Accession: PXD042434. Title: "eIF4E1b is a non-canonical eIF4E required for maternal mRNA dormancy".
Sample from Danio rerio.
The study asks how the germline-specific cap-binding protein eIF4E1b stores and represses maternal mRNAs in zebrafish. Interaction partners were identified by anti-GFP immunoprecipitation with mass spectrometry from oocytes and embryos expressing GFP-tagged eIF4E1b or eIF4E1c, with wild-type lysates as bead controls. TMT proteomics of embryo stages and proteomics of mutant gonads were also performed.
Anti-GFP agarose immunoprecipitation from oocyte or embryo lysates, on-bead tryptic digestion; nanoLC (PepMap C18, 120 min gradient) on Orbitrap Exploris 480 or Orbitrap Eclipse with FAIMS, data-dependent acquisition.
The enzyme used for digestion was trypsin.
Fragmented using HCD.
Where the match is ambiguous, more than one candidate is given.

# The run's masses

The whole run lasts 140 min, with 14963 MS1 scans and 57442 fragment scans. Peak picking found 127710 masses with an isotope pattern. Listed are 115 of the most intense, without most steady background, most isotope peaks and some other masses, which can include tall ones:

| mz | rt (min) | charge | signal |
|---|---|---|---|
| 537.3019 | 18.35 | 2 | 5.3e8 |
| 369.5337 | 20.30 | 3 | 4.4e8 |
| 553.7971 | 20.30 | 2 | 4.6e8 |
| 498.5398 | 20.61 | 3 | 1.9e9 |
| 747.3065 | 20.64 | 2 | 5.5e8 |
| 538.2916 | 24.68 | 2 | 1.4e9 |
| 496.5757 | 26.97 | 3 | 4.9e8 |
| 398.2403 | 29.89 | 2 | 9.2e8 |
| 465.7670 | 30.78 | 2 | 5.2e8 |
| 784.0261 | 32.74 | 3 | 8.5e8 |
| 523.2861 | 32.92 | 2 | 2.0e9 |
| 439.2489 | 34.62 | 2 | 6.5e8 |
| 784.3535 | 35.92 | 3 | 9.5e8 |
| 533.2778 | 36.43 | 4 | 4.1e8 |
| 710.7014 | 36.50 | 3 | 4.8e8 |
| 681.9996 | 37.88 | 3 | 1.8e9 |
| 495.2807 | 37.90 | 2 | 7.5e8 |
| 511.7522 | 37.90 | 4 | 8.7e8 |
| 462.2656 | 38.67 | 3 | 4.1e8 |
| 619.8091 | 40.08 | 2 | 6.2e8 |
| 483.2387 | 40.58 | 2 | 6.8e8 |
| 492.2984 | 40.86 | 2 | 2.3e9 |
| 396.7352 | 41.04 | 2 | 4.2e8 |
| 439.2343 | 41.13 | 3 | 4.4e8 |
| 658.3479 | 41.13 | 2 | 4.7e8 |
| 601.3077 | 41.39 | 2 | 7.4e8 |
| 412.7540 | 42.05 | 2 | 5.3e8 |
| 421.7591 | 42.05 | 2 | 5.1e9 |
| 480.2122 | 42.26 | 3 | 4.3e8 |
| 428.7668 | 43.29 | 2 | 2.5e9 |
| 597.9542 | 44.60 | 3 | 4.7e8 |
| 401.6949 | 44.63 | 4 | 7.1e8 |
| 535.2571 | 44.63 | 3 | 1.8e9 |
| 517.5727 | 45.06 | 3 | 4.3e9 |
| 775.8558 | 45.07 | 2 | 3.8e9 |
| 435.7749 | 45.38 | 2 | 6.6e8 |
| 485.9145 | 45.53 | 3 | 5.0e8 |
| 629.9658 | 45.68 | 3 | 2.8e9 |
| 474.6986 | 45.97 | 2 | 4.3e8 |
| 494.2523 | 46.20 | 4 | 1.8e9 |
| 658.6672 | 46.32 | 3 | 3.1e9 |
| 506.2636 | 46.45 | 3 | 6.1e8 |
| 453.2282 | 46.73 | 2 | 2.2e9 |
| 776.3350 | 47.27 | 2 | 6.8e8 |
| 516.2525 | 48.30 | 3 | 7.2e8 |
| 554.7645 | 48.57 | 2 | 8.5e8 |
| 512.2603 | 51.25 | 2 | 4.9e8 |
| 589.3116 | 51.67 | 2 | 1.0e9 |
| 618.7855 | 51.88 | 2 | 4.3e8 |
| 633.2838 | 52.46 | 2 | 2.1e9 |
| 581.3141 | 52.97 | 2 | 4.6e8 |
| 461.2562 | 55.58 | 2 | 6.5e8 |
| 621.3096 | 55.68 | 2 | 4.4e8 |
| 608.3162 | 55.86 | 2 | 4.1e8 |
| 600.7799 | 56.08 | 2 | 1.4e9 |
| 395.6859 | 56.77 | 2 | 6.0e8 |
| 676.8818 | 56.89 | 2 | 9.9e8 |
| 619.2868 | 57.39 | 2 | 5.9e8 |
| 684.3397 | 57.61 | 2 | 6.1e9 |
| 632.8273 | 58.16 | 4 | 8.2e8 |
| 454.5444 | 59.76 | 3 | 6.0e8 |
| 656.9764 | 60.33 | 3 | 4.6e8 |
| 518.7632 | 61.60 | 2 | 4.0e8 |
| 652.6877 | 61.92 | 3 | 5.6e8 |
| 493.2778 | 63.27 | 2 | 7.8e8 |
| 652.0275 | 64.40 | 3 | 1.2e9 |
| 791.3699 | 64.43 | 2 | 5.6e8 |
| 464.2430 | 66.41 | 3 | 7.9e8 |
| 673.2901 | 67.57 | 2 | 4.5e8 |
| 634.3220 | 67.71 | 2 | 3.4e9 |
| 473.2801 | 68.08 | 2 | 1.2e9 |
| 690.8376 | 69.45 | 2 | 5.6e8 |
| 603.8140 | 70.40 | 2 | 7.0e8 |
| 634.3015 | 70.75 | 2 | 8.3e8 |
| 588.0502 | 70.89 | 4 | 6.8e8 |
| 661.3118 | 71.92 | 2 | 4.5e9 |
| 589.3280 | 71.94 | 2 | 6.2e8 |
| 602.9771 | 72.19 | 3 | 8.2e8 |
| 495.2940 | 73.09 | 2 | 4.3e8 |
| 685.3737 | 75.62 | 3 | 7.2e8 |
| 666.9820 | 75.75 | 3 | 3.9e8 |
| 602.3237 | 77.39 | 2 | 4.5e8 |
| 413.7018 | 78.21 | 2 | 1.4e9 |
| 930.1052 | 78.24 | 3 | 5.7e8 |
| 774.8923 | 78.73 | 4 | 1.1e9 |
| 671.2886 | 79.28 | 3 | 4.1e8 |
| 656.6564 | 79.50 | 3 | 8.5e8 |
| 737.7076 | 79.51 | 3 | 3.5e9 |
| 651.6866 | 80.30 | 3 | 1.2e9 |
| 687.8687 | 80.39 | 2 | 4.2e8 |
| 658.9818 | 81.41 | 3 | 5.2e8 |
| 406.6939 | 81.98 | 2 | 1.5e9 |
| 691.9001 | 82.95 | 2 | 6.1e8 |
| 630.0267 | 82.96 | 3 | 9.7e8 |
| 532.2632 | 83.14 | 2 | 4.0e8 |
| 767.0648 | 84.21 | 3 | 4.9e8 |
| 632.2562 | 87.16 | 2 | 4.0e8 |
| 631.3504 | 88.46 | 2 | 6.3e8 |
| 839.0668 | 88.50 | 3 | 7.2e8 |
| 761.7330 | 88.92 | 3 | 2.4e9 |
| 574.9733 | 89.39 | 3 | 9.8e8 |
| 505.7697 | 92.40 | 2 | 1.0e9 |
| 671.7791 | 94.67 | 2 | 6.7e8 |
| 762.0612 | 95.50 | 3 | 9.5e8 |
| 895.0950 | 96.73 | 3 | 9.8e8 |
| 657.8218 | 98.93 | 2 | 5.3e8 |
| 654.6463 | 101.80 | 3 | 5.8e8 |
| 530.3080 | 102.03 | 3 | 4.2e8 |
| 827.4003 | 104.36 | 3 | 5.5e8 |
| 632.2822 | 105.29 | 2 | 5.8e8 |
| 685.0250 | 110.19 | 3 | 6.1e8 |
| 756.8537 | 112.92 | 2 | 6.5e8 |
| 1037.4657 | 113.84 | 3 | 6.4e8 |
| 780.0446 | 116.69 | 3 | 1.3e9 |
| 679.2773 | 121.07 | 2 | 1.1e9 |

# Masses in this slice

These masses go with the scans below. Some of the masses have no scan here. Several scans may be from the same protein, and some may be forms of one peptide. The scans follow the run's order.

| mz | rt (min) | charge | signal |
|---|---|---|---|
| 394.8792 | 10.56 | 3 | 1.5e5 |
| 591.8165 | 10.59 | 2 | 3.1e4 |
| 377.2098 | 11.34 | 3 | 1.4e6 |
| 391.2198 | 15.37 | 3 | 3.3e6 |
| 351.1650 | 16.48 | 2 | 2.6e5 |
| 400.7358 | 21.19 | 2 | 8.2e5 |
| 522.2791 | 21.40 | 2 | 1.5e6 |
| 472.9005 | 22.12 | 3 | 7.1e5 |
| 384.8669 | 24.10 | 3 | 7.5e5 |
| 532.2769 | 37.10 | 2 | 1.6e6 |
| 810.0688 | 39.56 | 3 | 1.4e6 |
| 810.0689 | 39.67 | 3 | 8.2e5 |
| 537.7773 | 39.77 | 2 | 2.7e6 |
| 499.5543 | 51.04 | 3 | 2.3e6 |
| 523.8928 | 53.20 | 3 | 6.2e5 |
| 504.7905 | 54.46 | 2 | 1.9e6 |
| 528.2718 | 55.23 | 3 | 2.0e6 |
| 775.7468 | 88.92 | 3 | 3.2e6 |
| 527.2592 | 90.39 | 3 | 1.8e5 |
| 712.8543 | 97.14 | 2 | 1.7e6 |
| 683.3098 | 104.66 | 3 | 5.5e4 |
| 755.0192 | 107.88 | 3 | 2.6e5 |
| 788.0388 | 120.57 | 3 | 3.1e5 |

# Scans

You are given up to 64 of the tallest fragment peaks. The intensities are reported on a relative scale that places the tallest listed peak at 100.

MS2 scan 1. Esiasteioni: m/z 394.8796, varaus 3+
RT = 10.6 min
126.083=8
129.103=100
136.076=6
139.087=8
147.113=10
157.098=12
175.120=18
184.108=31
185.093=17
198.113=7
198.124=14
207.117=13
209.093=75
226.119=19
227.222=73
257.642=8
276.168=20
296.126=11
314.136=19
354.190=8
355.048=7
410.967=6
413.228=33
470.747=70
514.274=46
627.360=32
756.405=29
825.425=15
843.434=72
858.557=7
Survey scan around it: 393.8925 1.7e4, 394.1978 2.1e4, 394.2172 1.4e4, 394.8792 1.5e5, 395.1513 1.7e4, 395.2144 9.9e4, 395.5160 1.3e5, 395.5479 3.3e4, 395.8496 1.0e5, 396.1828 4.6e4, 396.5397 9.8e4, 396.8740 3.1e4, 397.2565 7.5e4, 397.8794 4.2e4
Matches:
1. NKPSELTHTR	99%
Assignments: internal PS-28 at 157.10; y1 at 175.12; internal PS at 185.09; y3-18(2+) at 198.11; y3(2+) at 207.12; b2-17 at 226.12; y4(2+) at 257.64; y2 at 276.17; internal PSE-18 at 296.13; internal PSE at 314.14; y3 at 413.23; y8(2+) at 470.75; y4 at 514.27; y5 at 627.36; y6 at 756.41; y7-18 at 825.43; y7 at 843.43

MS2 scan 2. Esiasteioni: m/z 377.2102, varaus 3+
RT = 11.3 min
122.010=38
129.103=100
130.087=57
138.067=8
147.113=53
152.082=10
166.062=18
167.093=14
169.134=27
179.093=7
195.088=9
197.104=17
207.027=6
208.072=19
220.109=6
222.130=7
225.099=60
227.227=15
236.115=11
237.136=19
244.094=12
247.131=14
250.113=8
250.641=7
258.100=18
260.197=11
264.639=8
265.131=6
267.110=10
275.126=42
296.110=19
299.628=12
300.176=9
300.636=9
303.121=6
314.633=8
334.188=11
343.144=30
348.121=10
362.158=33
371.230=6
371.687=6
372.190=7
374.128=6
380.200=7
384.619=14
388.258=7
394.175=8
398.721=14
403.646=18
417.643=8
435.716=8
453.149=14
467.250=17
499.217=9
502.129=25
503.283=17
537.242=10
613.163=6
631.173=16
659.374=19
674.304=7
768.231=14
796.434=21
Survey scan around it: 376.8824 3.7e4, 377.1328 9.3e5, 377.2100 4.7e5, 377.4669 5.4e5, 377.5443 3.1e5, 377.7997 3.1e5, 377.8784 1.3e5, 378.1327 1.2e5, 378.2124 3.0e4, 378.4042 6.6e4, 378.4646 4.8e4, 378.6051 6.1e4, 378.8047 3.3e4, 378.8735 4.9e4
Matches:
1. IDEIRDQLK	65%
2. GDRIYHQLK	5%
Assignments, assuming the first: y1-18 at 129.10; y1-17 at 130.09; y1 at 147.11; y2 at 260.20; y3-17 at 371.23; b6(2+) at 371.69; y3 at 388.26; b7(2+) at 435.72; y4 at 503.28; y5 at 659.37

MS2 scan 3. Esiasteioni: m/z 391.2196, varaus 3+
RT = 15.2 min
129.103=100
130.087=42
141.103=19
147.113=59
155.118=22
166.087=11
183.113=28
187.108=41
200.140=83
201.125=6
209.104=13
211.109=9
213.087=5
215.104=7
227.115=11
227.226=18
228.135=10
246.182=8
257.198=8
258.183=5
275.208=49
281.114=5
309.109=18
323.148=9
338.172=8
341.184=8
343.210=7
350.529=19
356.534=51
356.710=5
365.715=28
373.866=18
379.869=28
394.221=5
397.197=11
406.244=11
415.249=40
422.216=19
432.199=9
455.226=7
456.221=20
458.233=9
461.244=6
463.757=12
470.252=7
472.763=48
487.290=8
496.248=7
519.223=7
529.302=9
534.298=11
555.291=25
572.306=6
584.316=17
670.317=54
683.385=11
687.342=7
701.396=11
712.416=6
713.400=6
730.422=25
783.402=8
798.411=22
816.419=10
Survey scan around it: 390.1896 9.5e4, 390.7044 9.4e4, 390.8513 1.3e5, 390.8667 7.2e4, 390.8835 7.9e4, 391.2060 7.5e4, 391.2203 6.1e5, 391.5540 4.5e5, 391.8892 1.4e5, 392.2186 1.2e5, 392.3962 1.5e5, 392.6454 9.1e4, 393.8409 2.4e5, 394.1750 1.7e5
Matches:
1. NLDVSRPDKK	99%
Assignments: y1-18 at 129.10; y1-17 at 130.09; y1 at 147.11; y3-17(2+) at 187.11; a2 at 200.14; b2-17 at 211.11; internal PD at 213.09; internal DV at 215.10; b2 at 228.14; y2-18 at 257.20; y2-17 at 258.18; y2 at 275.21; internal PDK at 341.18; internal VSR at 343.21; y6-18(2+) at 356.71; y6(2+) at 365.72; y7-18(2+) at 406.24; y7(2+) at 415.25; internal SRPD at 456.22; y8-18(2+) at 463.76; y8(2+) at 472.76; y4 at 487.29; y9(2+) at 529.30; y6-18 at 712.42; y6-17 at 713.40; y6 at 730.42

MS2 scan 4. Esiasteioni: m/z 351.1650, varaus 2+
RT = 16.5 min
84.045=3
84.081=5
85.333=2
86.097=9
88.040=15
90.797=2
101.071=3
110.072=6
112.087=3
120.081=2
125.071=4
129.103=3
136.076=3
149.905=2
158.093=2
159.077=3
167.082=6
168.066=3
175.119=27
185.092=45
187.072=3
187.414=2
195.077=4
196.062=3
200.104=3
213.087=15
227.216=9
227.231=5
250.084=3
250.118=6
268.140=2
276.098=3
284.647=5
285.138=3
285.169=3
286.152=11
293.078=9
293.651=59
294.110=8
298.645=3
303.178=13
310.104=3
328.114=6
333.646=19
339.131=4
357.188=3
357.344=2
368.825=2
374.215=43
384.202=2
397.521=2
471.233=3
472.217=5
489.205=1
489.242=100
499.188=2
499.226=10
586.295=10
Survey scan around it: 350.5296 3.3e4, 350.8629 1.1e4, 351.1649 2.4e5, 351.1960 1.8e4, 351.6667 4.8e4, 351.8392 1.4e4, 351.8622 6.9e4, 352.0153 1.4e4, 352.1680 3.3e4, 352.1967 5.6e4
Matches: unidentified

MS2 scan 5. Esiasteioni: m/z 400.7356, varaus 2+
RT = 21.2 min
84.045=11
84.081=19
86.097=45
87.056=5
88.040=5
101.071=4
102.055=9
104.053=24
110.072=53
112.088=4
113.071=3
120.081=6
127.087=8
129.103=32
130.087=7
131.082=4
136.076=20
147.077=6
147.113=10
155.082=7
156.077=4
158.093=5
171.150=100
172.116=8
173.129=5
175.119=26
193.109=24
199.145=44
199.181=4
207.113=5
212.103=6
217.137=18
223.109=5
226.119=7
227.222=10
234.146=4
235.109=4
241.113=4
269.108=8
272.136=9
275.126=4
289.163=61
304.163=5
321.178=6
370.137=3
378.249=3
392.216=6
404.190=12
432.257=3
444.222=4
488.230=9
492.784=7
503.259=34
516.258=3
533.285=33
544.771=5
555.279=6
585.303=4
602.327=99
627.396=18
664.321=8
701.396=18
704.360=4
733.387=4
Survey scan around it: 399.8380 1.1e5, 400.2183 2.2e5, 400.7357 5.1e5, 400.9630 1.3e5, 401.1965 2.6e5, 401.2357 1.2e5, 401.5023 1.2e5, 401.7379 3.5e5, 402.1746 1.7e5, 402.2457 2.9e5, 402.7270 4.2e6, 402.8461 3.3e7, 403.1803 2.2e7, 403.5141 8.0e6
Matches:
1. VVVVDNR	99%
Assignments: immonium N at 87.06; immonium D at 88.04; immonium R-17 at 112.09; y1-17 at 158.09; a2 at 171.15; y1 at 175.12; b2 at 199.15; y2-17 at 272.14; y2 at 289.16; y3 at 404.19; y4 at 503.26; y5-17 at 585.30; y5 at 602.33; y6 at 701.40

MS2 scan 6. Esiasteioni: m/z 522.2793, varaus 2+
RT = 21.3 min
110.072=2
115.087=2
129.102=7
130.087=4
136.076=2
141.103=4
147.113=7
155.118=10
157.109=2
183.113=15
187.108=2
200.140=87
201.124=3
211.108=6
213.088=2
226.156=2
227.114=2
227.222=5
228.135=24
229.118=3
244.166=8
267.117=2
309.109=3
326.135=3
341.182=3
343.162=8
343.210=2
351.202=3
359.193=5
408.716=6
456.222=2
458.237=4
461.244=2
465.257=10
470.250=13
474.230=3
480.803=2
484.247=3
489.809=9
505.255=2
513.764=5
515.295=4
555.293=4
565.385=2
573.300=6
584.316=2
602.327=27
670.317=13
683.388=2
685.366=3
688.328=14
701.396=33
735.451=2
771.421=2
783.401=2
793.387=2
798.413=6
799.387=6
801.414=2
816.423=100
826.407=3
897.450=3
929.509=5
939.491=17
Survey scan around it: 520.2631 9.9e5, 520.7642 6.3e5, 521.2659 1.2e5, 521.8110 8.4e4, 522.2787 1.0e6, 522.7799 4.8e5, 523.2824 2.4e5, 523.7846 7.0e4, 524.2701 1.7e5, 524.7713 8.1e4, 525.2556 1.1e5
Compared with scan 3, the neutral mass is about 128.09 Da lighter. Shared peaks include scan 3's b2 and y1. Shifted by that mass, divided by the ion's charge: scan 3's y4 to 359.19 (y3 here), y6 to 602.33 (y5 here), y7(2+) to 351.20 (y6(2+) here), y8(2+) to 408.72 (y7(2+) here), y9(2+) to 465.26 (y8(2+) here).
Matches:
1. NLDVSRPDK	99%
Assignments: y1-18 at 129.10; y1-17 at 130.09; y1 at 147.11; internal VS at 187.11; a2 at 200.14; internal LD-28 at 201.12; b2-17 at 211.11; internal PD at 213.09; b2 at 228.14; internal LD at 229.12; b3-17 at 326.14; y3-18 at 341.18; b3 at 343.16; internal VSR at 343.21; y6(2+) at 351.20; y3 at 359.19; y7(2+) at 408.72; internal SRPD at 456.22; internal DVSR at 458.24; y8(2+) at 465.26; precursor-17(2+) at 513.76; y4 at 515.30; y5-18 at 584.32; y5 at 602.33; y6-18 at 683.39; b6 at 685.37; y6 at 701.40; y7-18 at 798.41; y7 at 816.42; b8 at 897.45; y8 at 929.51

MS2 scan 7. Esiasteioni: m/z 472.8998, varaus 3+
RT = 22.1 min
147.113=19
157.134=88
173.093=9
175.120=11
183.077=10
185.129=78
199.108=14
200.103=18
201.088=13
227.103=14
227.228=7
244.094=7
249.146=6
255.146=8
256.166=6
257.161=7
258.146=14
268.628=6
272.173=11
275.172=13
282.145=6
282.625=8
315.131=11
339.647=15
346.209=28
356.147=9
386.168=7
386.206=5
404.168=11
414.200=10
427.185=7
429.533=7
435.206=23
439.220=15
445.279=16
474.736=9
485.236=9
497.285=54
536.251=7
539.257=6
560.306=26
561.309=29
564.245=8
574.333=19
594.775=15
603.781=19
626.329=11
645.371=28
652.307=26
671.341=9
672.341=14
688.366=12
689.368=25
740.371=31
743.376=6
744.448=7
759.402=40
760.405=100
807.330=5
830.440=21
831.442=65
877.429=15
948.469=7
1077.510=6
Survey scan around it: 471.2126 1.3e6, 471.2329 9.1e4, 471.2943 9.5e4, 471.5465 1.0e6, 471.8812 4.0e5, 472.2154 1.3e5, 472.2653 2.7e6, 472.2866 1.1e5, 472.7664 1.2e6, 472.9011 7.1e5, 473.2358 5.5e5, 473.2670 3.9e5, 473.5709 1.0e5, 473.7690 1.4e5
Matches:
1. LPEEAHNEPQPR	99%
Assignments: y1 at 175.12; y4(2+) at 249.15; y2-17 at 255.15; y2 at 272.17; internal PEE at 356.15; internal PEEA at 427.19; y11(3+) at 435.21; y7(2+) at 439.22; y8(2+) at 474.74; y4 at 497.29; y9(2+) at 539.26; internal PEEAH at 564.25; y10-18(2+) at 594.78; y10(2+) at 603.78; y5 at 626.33; y11(2+) at 652.31; y6 at 740.37; y7 at 877.43; y8 at 948.47; y9 at 1077.51

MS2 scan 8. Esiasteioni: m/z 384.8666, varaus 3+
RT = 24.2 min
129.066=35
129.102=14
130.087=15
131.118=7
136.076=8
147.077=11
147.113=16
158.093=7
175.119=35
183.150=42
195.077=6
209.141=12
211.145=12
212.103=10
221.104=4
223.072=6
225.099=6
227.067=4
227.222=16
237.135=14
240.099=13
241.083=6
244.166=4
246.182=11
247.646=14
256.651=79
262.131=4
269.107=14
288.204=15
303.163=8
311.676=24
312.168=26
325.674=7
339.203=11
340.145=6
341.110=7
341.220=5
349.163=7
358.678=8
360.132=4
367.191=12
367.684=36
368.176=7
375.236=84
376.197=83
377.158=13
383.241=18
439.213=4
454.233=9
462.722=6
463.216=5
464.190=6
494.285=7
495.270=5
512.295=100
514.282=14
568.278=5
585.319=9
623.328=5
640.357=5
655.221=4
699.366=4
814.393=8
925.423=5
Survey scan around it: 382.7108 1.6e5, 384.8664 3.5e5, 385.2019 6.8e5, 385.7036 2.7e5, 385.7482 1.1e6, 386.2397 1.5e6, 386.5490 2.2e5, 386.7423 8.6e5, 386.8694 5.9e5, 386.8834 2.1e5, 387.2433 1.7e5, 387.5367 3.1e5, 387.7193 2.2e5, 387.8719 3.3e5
Matches:
1. PIQDNAMHVK	99%
Assignments: y1-18 at 129.10; y1-17 at 130.09; y1 at 147.11; a2 at 183.15; b2 at 211.15; y2 at 246.18; b3 at 339.20; y3 at 383.24; b4 at 454.23; y8-18(2+) at 462.72; y8-17(2+) at 463.22; y4 at 514.28; b5 at 568.28; y5 at 585.32; y6 at 699.37; y7 at 814.39; y8-17 at 925.42

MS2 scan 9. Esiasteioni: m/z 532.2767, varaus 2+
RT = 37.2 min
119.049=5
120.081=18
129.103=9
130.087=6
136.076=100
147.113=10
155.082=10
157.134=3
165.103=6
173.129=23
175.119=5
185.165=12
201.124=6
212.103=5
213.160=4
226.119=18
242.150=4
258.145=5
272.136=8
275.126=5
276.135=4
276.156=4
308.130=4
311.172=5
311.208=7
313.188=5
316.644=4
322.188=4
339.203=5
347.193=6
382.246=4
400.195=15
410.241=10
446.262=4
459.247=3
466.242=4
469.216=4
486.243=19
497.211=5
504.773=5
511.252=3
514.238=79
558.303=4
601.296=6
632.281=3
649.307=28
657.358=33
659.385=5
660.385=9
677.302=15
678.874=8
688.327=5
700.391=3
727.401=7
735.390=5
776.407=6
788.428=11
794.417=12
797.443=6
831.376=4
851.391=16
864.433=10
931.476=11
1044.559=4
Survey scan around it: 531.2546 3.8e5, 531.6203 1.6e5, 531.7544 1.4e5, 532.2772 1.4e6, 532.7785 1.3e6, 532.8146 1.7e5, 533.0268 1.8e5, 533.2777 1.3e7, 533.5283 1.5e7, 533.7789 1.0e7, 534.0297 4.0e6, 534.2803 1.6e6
Matches:
1. IVYSPEEAR	65%
Assignments: immonium Y at 136.08; y1 at 175.12; a2 at 185.17; b2 at 213.16; y5 at 601.30; y6 at 688.33; y7 at 851.39

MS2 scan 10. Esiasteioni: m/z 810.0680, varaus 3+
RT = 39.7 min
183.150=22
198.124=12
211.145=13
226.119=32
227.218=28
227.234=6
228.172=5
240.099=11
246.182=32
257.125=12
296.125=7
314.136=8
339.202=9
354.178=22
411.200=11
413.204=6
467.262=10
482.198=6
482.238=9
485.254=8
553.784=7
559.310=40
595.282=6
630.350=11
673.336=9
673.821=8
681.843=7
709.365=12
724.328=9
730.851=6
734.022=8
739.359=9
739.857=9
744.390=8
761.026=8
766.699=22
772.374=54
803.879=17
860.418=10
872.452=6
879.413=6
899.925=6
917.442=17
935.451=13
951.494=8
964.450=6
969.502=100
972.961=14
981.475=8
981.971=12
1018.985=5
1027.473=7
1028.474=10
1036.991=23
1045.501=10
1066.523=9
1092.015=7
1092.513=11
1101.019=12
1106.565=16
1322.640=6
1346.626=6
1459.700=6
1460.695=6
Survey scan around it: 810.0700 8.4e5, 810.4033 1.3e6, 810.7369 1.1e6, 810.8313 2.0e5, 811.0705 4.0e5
Matches:
1. LPQQQNLEDQQHPQNAPSEVK	99%
Assignments: a2 at 183.15; internal PQ-28 at 198.12; b2 at 211.15; internal PQ at 226.12; y2-18 at 228.17; y2 at 246.18; internal QQ at 257.13; internal PSE-18 at 296.13; internal PSE at 314.14; b3 at 339.20; internal PQQ at 354.18; internal PQNA at 411.20; internal PSEV at 413.20; b4 at 467.26; internal PQQQ at 482.24; y9(2+) at 485.25; y10(2+) at 553.78; y5 at 559.31; internal PQNAPS at 595.28; y6 at 630.35; y12-17(2+) at 673.34; y12(2+) at 681.84; b6 at 709.37; y13-17(2+) at 730.85; y13(2+) at 739.36; y13(2+) 13C at 739.86; y7 at 744.39; y20(3+) at 772.37; y14(2+) at 803.88; y15(2+) at 860.42; y8 at 872.45; b15(2+) at 899.93; y16(2+) at 917.44; b16(2+) at 935.45; b8 at 951.49; y9 at 969.50; y17-17(2+) at 972.96; y17(2+) at 981.48; y17(2+) 13C at 981.97; b18-17(2+) at 1018.99; y18-17(2+) at 1036.99; y18(2+) at 1045.50; b9 at 1066.52; b19(2+) at 1092.02; b19(2+) 13C at 1092.51; y19-17(2+) at 1101.02; y10 at 1106.57; b11 at 1322.64; b12 at 1459.70; y13-17 at 1460.70

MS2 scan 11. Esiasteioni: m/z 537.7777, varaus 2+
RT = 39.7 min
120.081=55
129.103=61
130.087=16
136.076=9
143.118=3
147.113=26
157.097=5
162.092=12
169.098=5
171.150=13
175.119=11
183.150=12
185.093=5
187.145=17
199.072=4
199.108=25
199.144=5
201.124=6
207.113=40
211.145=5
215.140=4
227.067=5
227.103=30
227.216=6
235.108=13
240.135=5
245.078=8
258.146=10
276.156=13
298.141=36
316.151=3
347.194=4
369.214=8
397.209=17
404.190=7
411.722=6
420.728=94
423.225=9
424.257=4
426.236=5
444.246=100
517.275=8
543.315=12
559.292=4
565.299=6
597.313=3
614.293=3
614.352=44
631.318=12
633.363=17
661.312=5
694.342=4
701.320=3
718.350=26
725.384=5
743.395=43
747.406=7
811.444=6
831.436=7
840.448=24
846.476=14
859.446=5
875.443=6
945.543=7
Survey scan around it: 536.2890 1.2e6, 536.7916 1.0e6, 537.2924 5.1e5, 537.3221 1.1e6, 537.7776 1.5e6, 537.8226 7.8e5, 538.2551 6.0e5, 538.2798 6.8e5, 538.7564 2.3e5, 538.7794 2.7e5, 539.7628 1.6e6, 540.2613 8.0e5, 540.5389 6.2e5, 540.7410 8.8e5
Matches:
1. FSPEAVPAEK	99%
Assignments: immonium F at 120.08; y1-18 at 129.10; y1-17 at 130.09; y1 at 147.11; internal SP-28 at 157.10; internal PA at 169.10; internal SP at 185.09; internal PE-28 at 199.11; a2 at 207.11; internal PE at 227.10; b2 at 235.11; y2-18 at 258.15; y2 at 276.16; internal PEA at 298.14; y3 at 347.19; internal PEAV at 397.21; y8-18(2+) at 411.72; y8(2+) at 420.73; y4-18 at 426.24; y4 at 444.25; y5 at 543.32; internal PEAVPA at 565.30; y6 at 614.35; y7-18 at 725.38; y7 at 743.40; y8 at 840.45

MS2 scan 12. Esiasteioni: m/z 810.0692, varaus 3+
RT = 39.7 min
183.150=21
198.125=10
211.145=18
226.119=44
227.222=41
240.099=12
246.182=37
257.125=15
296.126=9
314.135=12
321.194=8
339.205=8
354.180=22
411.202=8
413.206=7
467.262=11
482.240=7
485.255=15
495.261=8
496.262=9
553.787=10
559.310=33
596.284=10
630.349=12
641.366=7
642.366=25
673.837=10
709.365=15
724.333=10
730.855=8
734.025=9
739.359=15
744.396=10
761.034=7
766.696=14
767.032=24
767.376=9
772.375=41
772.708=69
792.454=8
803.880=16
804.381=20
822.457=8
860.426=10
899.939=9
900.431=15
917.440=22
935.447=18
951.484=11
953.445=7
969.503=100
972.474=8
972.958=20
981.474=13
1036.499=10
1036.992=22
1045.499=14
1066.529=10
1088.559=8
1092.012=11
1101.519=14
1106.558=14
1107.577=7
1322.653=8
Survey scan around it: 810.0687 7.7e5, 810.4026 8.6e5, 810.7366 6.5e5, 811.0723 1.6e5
Same precursor as scan 10 and at about the same time. Recurring here: that scan's y10(2+), y13(2+), y14(2+), y15(2+), y16(2+), y17(2+), y18(2+) and y20(3+).
Matches:
1. LPQQQNLEDQQHPQNAPSEVK	99%
Assignments: a2 at 183.15; internal PQ-28 at 198.13; b2 at 211.15; internal PQ at 226.12; y2 at 246.18; internal QQ at 257.13; internal PSE-18 at 296.13; internal PSE at 314.14; b3-18 at 321.19; b3 at 339.21; internal PQQ at 354.18; internal PQNA at 411.20; internal PSEV at 413.21; b4 at 467.26; internal PQQQ at 482.24; y9(2+) at 485.26; y10(2+) at 553.79; y5 at 559.31; internal PQQQN at 596.28; y6 at 630.35; b6 at 709.37; y13-17(2+) at 730.86; y13(2+) at 739.36; y7 at 744.40; y20(3+) at 772.38; y20(3+) 13C at 772.71; y14(2+) at 803.88; y14(2+) 13C at 804.38; b7 at 822.46; y15(2+) at 860.43; b15(2+) at 899.94; y16(2+) at 917.44; b16(2+) at 935.45; b8 at 951.48; y9 at 969.50; y17-18(2+) at 972.47; y17-17(2+) at 972.96; y17(2+) at 981.47; y18-18(2+) at 1036.50; y18-17(2+) at 1036.99; y18(2+) at 1045.50; b9 at 1066.53; y10-18 at 1088.56; b19(2+) at 1092.01; y10 at 1106.56; b11 at 1322.65

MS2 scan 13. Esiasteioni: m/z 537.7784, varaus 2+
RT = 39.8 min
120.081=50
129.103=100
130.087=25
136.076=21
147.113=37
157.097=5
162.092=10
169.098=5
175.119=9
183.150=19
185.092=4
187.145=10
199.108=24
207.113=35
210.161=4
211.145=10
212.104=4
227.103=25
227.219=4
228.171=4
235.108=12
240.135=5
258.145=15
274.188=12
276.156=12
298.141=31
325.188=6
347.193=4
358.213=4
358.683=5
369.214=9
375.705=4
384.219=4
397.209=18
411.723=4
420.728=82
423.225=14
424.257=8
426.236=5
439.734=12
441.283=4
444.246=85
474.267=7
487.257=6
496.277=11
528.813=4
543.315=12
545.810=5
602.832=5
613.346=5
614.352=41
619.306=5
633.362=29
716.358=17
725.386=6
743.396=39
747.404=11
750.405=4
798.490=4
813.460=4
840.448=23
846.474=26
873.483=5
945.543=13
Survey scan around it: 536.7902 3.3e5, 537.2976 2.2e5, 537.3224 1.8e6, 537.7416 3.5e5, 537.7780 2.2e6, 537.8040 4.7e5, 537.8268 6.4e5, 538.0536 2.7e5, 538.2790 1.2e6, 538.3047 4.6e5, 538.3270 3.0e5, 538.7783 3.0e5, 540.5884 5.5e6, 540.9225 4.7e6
Same precursor as scan 11 and at about the same time. The peaks in common include that scan's y2, y3, y4, y5, y6, y7, y8 and y8(2+).
Matches:
1. FSPEAVPAEK	99%
Assignments: immonium F at 120.08; y1-18 at 129.10; y1-17 at 130.09; y1 at 147.11; internal SP-28 at 157.10; internal PA at 169.10; internal SP at 185.09; internal PE-28 at 199.11; a2 at 207.11; internal PE at 227.10; b2 at 235.11; y2-18 at 258.15; y2 at 276.16; internal PEA at 298.14; y3 at 347.19; internal PEAV at 397.21; y8-18(2+) at 411.72; y8(2+) at 420.73; y4-18 at 426.24; y4 at 444.25; y5 at 543.32; y6 at 614.35; y7-18 at 725.39; y7 at 743.40; y8 at 840.45

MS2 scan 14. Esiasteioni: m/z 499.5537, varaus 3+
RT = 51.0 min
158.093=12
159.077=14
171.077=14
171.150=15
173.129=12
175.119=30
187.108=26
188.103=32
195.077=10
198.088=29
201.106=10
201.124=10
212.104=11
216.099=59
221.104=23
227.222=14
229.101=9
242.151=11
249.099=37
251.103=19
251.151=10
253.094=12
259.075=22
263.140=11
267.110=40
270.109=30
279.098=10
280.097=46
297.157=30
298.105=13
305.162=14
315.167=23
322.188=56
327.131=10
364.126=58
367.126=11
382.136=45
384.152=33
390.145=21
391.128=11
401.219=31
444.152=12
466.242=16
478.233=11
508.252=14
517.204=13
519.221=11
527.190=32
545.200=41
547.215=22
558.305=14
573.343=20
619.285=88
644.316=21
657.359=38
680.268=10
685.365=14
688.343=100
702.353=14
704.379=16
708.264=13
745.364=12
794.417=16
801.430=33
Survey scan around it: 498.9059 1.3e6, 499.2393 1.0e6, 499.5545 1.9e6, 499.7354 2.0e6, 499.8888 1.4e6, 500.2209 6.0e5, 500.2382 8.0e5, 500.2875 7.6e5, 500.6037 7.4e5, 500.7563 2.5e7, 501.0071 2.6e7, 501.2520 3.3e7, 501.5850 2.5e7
Matches:
1. EHDYYTPT[-18.0106]GEFR	85%
Assignments: y1-17 at 158.09; y1 at 175.12; b2-18 at 249.10; b2 at 267.11; internal T[-18.0106]GE at 270.11; y2-17 at 305.16; y2 at 322.19; b3-18 at 364.13; b3 at 382.14; y4 at 508.25; a4 at 517.20; b4-18 at 527.19; b4 at 545.20; a5 at 680.27; y6 at 688.34; b5 at 708.26

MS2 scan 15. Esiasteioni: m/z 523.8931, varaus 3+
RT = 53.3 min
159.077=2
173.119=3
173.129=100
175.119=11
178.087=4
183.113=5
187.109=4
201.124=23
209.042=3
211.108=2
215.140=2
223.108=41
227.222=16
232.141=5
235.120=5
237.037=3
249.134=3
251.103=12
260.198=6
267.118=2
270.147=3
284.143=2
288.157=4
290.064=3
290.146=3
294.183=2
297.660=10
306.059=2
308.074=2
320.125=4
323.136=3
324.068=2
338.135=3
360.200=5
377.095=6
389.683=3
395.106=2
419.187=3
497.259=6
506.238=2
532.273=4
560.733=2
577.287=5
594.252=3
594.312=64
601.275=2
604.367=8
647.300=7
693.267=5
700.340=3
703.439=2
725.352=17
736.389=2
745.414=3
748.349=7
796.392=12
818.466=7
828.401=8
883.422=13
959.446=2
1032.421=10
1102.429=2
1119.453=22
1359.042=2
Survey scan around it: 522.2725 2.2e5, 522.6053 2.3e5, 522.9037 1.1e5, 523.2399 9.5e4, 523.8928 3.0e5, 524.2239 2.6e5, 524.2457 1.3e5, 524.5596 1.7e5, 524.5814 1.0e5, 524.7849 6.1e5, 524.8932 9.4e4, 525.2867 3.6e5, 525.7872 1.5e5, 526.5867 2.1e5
Matches:
1. SISYSC[+45.9877]SAMPHQGR	90%
Assignments: internal SA at 159.08; a2 at 173.13; y1 at 175.12; b2-18 at 183.11; b2 at 201.12; internal SC[+45.9877]-28 at 209.04; internal SY-28 at 223.11; y2 at 232.14; internal PH at 235.12; internal SC[+45.9877] at 237.04; y4(2+) at 249.13; internal SY at 251.10; b3-18 at 270.15; b3 at 288.16; internal C[+45.9877]SA-18 at 290.06; y5(2+) at 297.66; internal SC[+45.9877]S-18 at 306.06; internal C[+45.9877]SA at 308.07; internal SYS-18 at 320.13; internal SC[+45.9877]S at 324.07; internal SYS at 338.14; y3 at 360.20; internal SC[+45.9877]SA at 395.11; y4 at 497.26; y5-17 at 577.29; y5 at 594.31; y6 at 725.35; y7 at 796.39; y8 at 883.42; y9 at 1032.42; y10-17 at 1102.43; y10 at 1119.45

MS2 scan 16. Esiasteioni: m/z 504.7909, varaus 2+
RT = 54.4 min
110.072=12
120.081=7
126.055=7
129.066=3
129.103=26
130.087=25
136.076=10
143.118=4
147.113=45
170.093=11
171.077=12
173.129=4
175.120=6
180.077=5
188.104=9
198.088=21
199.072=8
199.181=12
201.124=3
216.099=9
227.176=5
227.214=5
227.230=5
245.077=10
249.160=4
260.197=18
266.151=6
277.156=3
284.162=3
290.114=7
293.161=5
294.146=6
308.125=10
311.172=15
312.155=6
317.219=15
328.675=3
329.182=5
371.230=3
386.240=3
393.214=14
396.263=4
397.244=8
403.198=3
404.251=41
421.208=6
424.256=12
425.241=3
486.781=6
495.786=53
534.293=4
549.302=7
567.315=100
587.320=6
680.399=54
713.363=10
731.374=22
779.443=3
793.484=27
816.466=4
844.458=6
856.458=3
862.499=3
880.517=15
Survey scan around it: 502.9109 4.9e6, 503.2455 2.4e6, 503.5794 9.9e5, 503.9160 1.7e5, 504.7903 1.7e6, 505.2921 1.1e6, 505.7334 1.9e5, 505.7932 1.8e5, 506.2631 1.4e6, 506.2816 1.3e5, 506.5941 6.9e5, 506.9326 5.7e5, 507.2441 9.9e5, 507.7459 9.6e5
Matches:
1. QSLIYSGIK	99%
Assignments: y1-18 at 129.10; y1-17 at 130.09; immonium Y at 136.08; y1 at 147.11; internal SL-28 at 173.13; a2 at 188.10; b2-18 at 198.09; b2-17 at 199.07; internal LI-28 at 199.18; internal SL at 201.12; b2 at 216.10; internal LI at 227.18; internal IY-28 at 249.16; y2 at 260.20; internal IY at 277.16; y5(2+) at 284.16; internal YSG-18 at 290.11; internal YSG at 308.13; b3-18 at 311.17; b3-17 at 312.16; y3 at 317.22; b3 at 329.18; y4-18 at 386.24; y7(2+) at 397.24; y4 at 404.25; internal IYSG at 421.21; b4-18 at 424.26; b4-17 at 425.24; precursor-18(2+) at 495.79; y5-18 at 549.30; y5 at 567.32; b5-18 at 587.32; y6 at 680.40; b7-18 at 731.37; y7 at 793.48; b8-18 at 844.46; y8-18 at 862.50; y8 at 880.52

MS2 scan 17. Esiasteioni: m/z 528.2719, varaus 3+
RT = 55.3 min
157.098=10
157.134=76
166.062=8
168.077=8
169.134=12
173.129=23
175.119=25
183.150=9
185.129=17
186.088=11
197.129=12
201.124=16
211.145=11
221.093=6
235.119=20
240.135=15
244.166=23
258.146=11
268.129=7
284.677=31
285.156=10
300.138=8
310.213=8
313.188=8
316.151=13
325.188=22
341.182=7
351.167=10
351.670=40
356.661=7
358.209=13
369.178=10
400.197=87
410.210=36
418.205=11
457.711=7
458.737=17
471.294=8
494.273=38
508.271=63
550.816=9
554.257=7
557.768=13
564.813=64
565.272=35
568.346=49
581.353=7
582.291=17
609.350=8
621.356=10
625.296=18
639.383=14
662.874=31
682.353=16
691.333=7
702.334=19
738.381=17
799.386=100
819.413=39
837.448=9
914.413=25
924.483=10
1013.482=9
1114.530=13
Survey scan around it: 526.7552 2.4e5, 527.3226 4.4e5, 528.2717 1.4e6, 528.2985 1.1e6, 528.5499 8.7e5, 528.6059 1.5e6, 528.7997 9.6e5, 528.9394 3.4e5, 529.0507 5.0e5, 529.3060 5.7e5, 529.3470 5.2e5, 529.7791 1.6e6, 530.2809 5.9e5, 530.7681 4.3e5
Matches:
1. AIQGVTVDPHFQDR	99%
Assignments: a2 at 157.13; y1 at 175.12; b2 at 185.13; internal GVT-18 at 240.14; internal GVT at 258.15; internal QGV at 285.16; b3 at 313.19; internal TVD at 316.15; y5(2+) at 351.67; y6(2+) at 400.20; y3 at 418.21; y7(2+) at 457.71; y9(2+) at 557.77; y4 at 565.27; y12-17(2+) at 691.33; y5 at 702.33; y6 at 799.39; y7 at 914.41; y8 at 1013.48; y9 at 1114.53

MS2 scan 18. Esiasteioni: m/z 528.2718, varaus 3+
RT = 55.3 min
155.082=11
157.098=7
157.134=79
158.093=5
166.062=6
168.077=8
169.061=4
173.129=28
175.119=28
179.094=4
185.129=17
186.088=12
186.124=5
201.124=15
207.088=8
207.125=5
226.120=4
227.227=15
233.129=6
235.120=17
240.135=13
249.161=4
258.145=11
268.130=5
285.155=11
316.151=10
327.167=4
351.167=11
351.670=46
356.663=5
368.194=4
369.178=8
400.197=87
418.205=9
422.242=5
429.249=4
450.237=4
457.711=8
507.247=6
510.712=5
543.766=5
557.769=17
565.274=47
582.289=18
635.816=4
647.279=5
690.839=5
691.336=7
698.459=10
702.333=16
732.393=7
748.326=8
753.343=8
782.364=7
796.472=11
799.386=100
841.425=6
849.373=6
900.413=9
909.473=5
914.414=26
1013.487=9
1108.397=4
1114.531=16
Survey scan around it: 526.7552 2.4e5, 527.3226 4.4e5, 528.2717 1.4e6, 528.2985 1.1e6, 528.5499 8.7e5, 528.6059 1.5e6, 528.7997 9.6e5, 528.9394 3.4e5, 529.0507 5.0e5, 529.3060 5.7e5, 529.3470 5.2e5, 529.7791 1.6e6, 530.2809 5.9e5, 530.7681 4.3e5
Same precursor as scan 17 and at about the same time. Recurring here: that scan's y5(2+), y6, y6(2+), y7, y7(2+), y8, y9 and y9(2+).
Matches:
1. AIQGVTVDPHFQDR	99%
Assignments: internal GV at 157.10; a2 at 157.13; y1-17 at 158.09; internal VT-28 at 173.13; y1 at 175.12; b2 at 185.13; internal QG at 186.09; internal VT at 201.12; internal PH-28 at 207.13; internal PH at 235.12; internal GVT-18 at 240.14; internal GVT at 258.15; internal QGV at 285.16; internal TVD at 316.15; y5(2+) at 351.67; y6(2+) at 400.20; y3 at 418.21; y7(2+) at 457.71; y8(2+) at 507.25; y9(2+) at 557.77; y4 at 565.27; y11(2+) at 635.82; y12-18(2+) at 690.84; y12-17(2+) at 691.34; y5 at 702.33; y6-17 at 782.36; y6 at 799.39; y7 at 914.41; y8 at 1013.49; y9 at 1114.53

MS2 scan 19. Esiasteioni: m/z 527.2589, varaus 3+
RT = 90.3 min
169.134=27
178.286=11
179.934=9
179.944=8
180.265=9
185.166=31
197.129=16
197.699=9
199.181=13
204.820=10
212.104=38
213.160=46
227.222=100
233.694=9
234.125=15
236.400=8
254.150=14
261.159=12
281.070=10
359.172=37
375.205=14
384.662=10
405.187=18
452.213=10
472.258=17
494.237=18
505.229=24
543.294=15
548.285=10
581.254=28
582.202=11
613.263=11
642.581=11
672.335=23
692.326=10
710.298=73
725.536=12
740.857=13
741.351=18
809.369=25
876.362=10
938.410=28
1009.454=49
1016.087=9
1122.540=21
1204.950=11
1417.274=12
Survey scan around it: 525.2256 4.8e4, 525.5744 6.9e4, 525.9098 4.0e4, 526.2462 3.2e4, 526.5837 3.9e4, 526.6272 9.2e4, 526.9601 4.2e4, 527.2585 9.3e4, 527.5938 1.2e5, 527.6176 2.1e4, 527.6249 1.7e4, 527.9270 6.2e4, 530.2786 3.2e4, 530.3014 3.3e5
Matches:
1. VPNFLAEVEEC[+45.9877]RK	90%
Assignments: a2 at 169.13; b2 at 197.13; internal PNF at 359.17; internal NFL at 375.21; y6(2+) at 405.19; y3 at 452.21; internal PNFL at 472.26; y12(3+) at 494.24; y8(2+) at 505.23; internal PNFLA at 543.29; y4 at 581.25; internal PNFLAE at 672.34; y11(2+) at 692.33; y5 at 710.30; y12(2+) at 740.86; y6 at 809.37; y7 at 938.41; y8 at 1009.45; y9 at 1122.54

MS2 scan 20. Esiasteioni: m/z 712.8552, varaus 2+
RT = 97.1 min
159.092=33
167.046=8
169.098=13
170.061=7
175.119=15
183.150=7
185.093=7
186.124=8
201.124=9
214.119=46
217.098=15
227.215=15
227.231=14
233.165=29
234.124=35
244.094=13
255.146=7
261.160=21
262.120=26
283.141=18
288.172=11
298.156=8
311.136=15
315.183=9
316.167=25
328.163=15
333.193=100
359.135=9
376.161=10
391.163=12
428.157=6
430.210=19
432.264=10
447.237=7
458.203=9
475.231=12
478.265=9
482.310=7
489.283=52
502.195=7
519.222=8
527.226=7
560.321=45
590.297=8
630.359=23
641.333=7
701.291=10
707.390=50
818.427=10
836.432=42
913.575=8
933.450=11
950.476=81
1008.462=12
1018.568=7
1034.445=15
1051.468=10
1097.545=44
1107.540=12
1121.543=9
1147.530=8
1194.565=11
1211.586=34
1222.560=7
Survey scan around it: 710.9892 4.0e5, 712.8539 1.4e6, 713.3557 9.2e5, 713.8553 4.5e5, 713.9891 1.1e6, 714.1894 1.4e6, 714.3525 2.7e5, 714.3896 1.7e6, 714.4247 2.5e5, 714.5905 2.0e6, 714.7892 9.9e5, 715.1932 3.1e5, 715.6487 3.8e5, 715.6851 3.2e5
Matches:
1. GGVNFNEFAGVWK	99%
Assignments: immonium W at 159.09; a3 at 186.12; b3 at 214.12; internal NF-28 at 234.12; internal NE at 244.09; internal NF at 262.12; b4-17 at 311.14; y2-18 at 315.18; y2-17 at 316.17; b4 at 328.16; y2 at 333.19; internal NFN at 376.16; internal FNE at 391.16; y3 at 432.26; a5 at 447.24; b5-17 at 458.20; b5 at 475.23; y4 at 489.28; y5 at 560.32; b7-17 at 701.29; y6 at 707.39; y7-18 at 818.43; y7 at 836.43; y8-17 at 933.45; y8 at 950.48; y9 at 1097.55; y10-17 at 1194.57; y10 at 1211.59

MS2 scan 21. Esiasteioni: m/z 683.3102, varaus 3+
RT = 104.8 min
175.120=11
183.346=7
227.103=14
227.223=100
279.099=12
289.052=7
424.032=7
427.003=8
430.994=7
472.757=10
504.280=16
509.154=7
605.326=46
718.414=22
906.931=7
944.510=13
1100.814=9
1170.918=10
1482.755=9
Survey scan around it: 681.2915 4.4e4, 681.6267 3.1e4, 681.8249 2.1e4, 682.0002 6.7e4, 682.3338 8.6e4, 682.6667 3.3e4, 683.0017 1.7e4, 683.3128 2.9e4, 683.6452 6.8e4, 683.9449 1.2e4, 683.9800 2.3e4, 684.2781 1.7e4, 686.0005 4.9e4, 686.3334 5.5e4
Matches:
1. YDFGIYDDDPEITTLDR	90%
Assignments: y1 at 175.12; internal PE at 227.10; b2 at 279.10; y8(2+) at 472.76; y4 at 504.28; internal YDDD at 509.15; y5 at 605.33; y6 at 718.41; y8 at 944.51

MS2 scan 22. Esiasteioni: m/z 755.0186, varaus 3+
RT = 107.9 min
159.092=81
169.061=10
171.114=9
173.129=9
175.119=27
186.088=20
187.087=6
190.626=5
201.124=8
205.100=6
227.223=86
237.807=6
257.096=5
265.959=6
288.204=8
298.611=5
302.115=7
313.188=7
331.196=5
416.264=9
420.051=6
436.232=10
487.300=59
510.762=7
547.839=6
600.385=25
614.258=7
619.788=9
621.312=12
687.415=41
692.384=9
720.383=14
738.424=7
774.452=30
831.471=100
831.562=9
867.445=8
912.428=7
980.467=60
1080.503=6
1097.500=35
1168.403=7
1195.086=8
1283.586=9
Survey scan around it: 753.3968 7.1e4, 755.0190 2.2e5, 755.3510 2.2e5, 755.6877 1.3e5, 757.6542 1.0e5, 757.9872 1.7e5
Matches:
1. GQANLHVFDDWC[+45.9877]GSSIAQLR	90%
Assignments: immonium W at 159.09; b2-17 at 169.06; internal SI-28 at 173.13; y1 at 175.12; b2 at 186.09; internal SI at 201.12; y2 at 288.20; internal DW at 302.12; internal IAQ at 313.19; y3 at 416.26; internal ANLH at 436.23; y4 at 487.30; y5 at 600.39; b6 at 621.31; y6 at 687.42; a7 at 692.38; b7 at 720.38; y7 at 774.45; y8 at 831.47; b8 at 867.45; y9 at 980.47; b10 at 1097.50; b11 at 1283.59

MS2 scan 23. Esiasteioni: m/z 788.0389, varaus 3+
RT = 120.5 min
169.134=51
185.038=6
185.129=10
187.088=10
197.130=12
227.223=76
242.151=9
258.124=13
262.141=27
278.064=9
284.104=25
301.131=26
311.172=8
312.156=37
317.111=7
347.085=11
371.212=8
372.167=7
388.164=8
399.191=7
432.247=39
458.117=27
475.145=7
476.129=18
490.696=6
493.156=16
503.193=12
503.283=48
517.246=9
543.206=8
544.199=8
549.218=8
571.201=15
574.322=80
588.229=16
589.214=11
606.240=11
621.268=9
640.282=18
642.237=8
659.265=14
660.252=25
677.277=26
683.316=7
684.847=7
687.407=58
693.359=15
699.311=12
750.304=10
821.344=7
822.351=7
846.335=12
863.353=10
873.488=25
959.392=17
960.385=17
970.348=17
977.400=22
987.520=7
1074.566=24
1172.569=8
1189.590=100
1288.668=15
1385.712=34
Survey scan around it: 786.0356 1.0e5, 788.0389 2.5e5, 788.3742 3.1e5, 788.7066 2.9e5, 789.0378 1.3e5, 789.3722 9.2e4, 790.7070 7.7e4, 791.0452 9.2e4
Matches:
1. QC[+45.9877]NTLAWNPVDSNWLAAGLDK	90%
Assignments: internal PV-28 at 169.13; internal LA at 185.13; internal PV at 197.13; internal AGL at 242.15; internal AW at 258.12; y2 at 262.14; b2 at 278.06; internal WN at 301.13; internal NPV at 311.17; internal PVD at 312.16; internal DSN at 317.11; internal LAW at 371.21; internal AWN at 372.17; internal SNW at 388.16; internal PVDS at 399.19; y4 at 432.25; b4-18 at 475.15; b4-17 at 476.13; b4 at 493.16; internal DSNW at 503.19; y5 at 503.28; y6 at 574.32; b5-18 at 588.23; b5-17 at 589.21; b5 at 606.24; b6-18 at 659.27; b6-17 at 660.25; b6 at 677.28; y13-17(2+) at 684.85; y7 at 687.41; y13(2+) at 693.36; internal PVDSNW at 699.31; b7-17 at 846.34; b7 at 863.35; y8 at 873.49; b8-18 at 959.39; b8 at 977.40; y9 at 987.52; y10 at 1074.57; y11-17 at 1172.57; y11 at 1189.59; y12 at 1288.67; y13 at 1385.71

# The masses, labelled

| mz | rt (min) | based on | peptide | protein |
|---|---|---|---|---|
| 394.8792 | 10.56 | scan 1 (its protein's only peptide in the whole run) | NKPSELTHTR | rnaseh2a (rests on one peptide) |
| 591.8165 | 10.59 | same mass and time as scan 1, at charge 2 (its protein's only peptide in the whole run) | NKPSELTHTR | rnaseh2a (rests on one peptide) |
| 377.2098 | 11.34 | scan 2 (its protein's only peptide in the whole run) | IDEIRDQLK (uncertain) | si:rp71-39b20.4, if the peptide is right (rests on one peptide) |
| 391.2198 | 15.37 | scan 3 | NLDVSRPDKK | stt3a |
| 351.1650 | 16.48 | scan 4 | no label | - |
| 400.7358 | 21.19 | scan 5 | VVVVDNR | b4galnt3b |
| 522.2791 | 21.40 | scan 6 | NLDVSRPDK | stt3a |
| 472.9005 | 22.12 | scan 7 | LPEEAHNEPQPR | b4galnt3b |
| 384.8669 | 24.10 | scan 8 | PIQDNAMHVK | b4galnt3b |
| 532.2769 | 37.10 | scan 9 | IVYSPEEAR (uncertain) | sucla2, if the peptide is right |
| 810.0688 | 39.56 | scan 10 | LPQQQNLEDQQHPQNAPSEVK | b4galnt3b |
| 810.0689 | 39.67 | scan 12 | LPQQQNLEDQQHPQNAPSEVK | b4galnt3b |
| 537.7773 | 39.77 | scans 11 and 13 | FSPEAVPAEK | mios |
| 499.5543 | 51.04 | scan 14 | EHDYYTPT[-18.0106]GEFR | stt3a |
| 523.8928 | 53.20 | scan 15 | SISYSC[+45.9877]SAMPHQGR | mios |
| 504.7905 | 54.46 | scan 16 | QSLIYSGIK | mios |
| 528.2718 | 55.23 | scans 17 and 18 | AIQGVTVDPHFQDR | mios |
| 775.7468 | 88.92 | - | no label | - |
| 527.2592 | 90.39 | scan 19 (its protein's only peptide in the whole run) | VPNFLAEVEEC[+45.9877]RK | elac2 (rests on one peptide) |
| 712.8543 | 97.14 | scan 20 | GGVNFNEFAGVWK | pdcd6 |
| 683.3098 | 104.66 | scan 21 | YDFGIYDDDPEITTLDR | dnajc10 |
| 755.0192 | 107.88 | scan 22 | GQANLHVFDDWC[+45.9877]GSSIAQLR | b4galnt3b |
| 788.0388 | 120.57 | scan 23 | QC[+45.9877]NTLAWNPVDSNWLAAGLDK | mios |

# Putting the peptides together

- Scans 3, 6 and 14: 3 peptides of Dolichyl-diphosphooligosaccharide--protein glycosyltransferase subunit STT3A (stt3a, Q7ZUY9). These scans cover residues 432-441 and 614-625 of its 705 residues.
- Scans 5, 7, 8, 10, 12 and 22: 5 peptides of Beta-1,4-N-acetylgalactosaminyltransferase (b4galnt3b, F1QYH1). These scans cover residues 94-113, 492-503, 510-530, 697-703 and 755-764 of its 1143 residues.
- Scans 11, 13, 15, 16, 17, 18 and 23: 5 peptides of GATOR2 complex protein MIOS (mios, Q802U2). These scans cover residues 116-136, 152-161, 227-240, 452-460 and 746-759 of its 876 residues.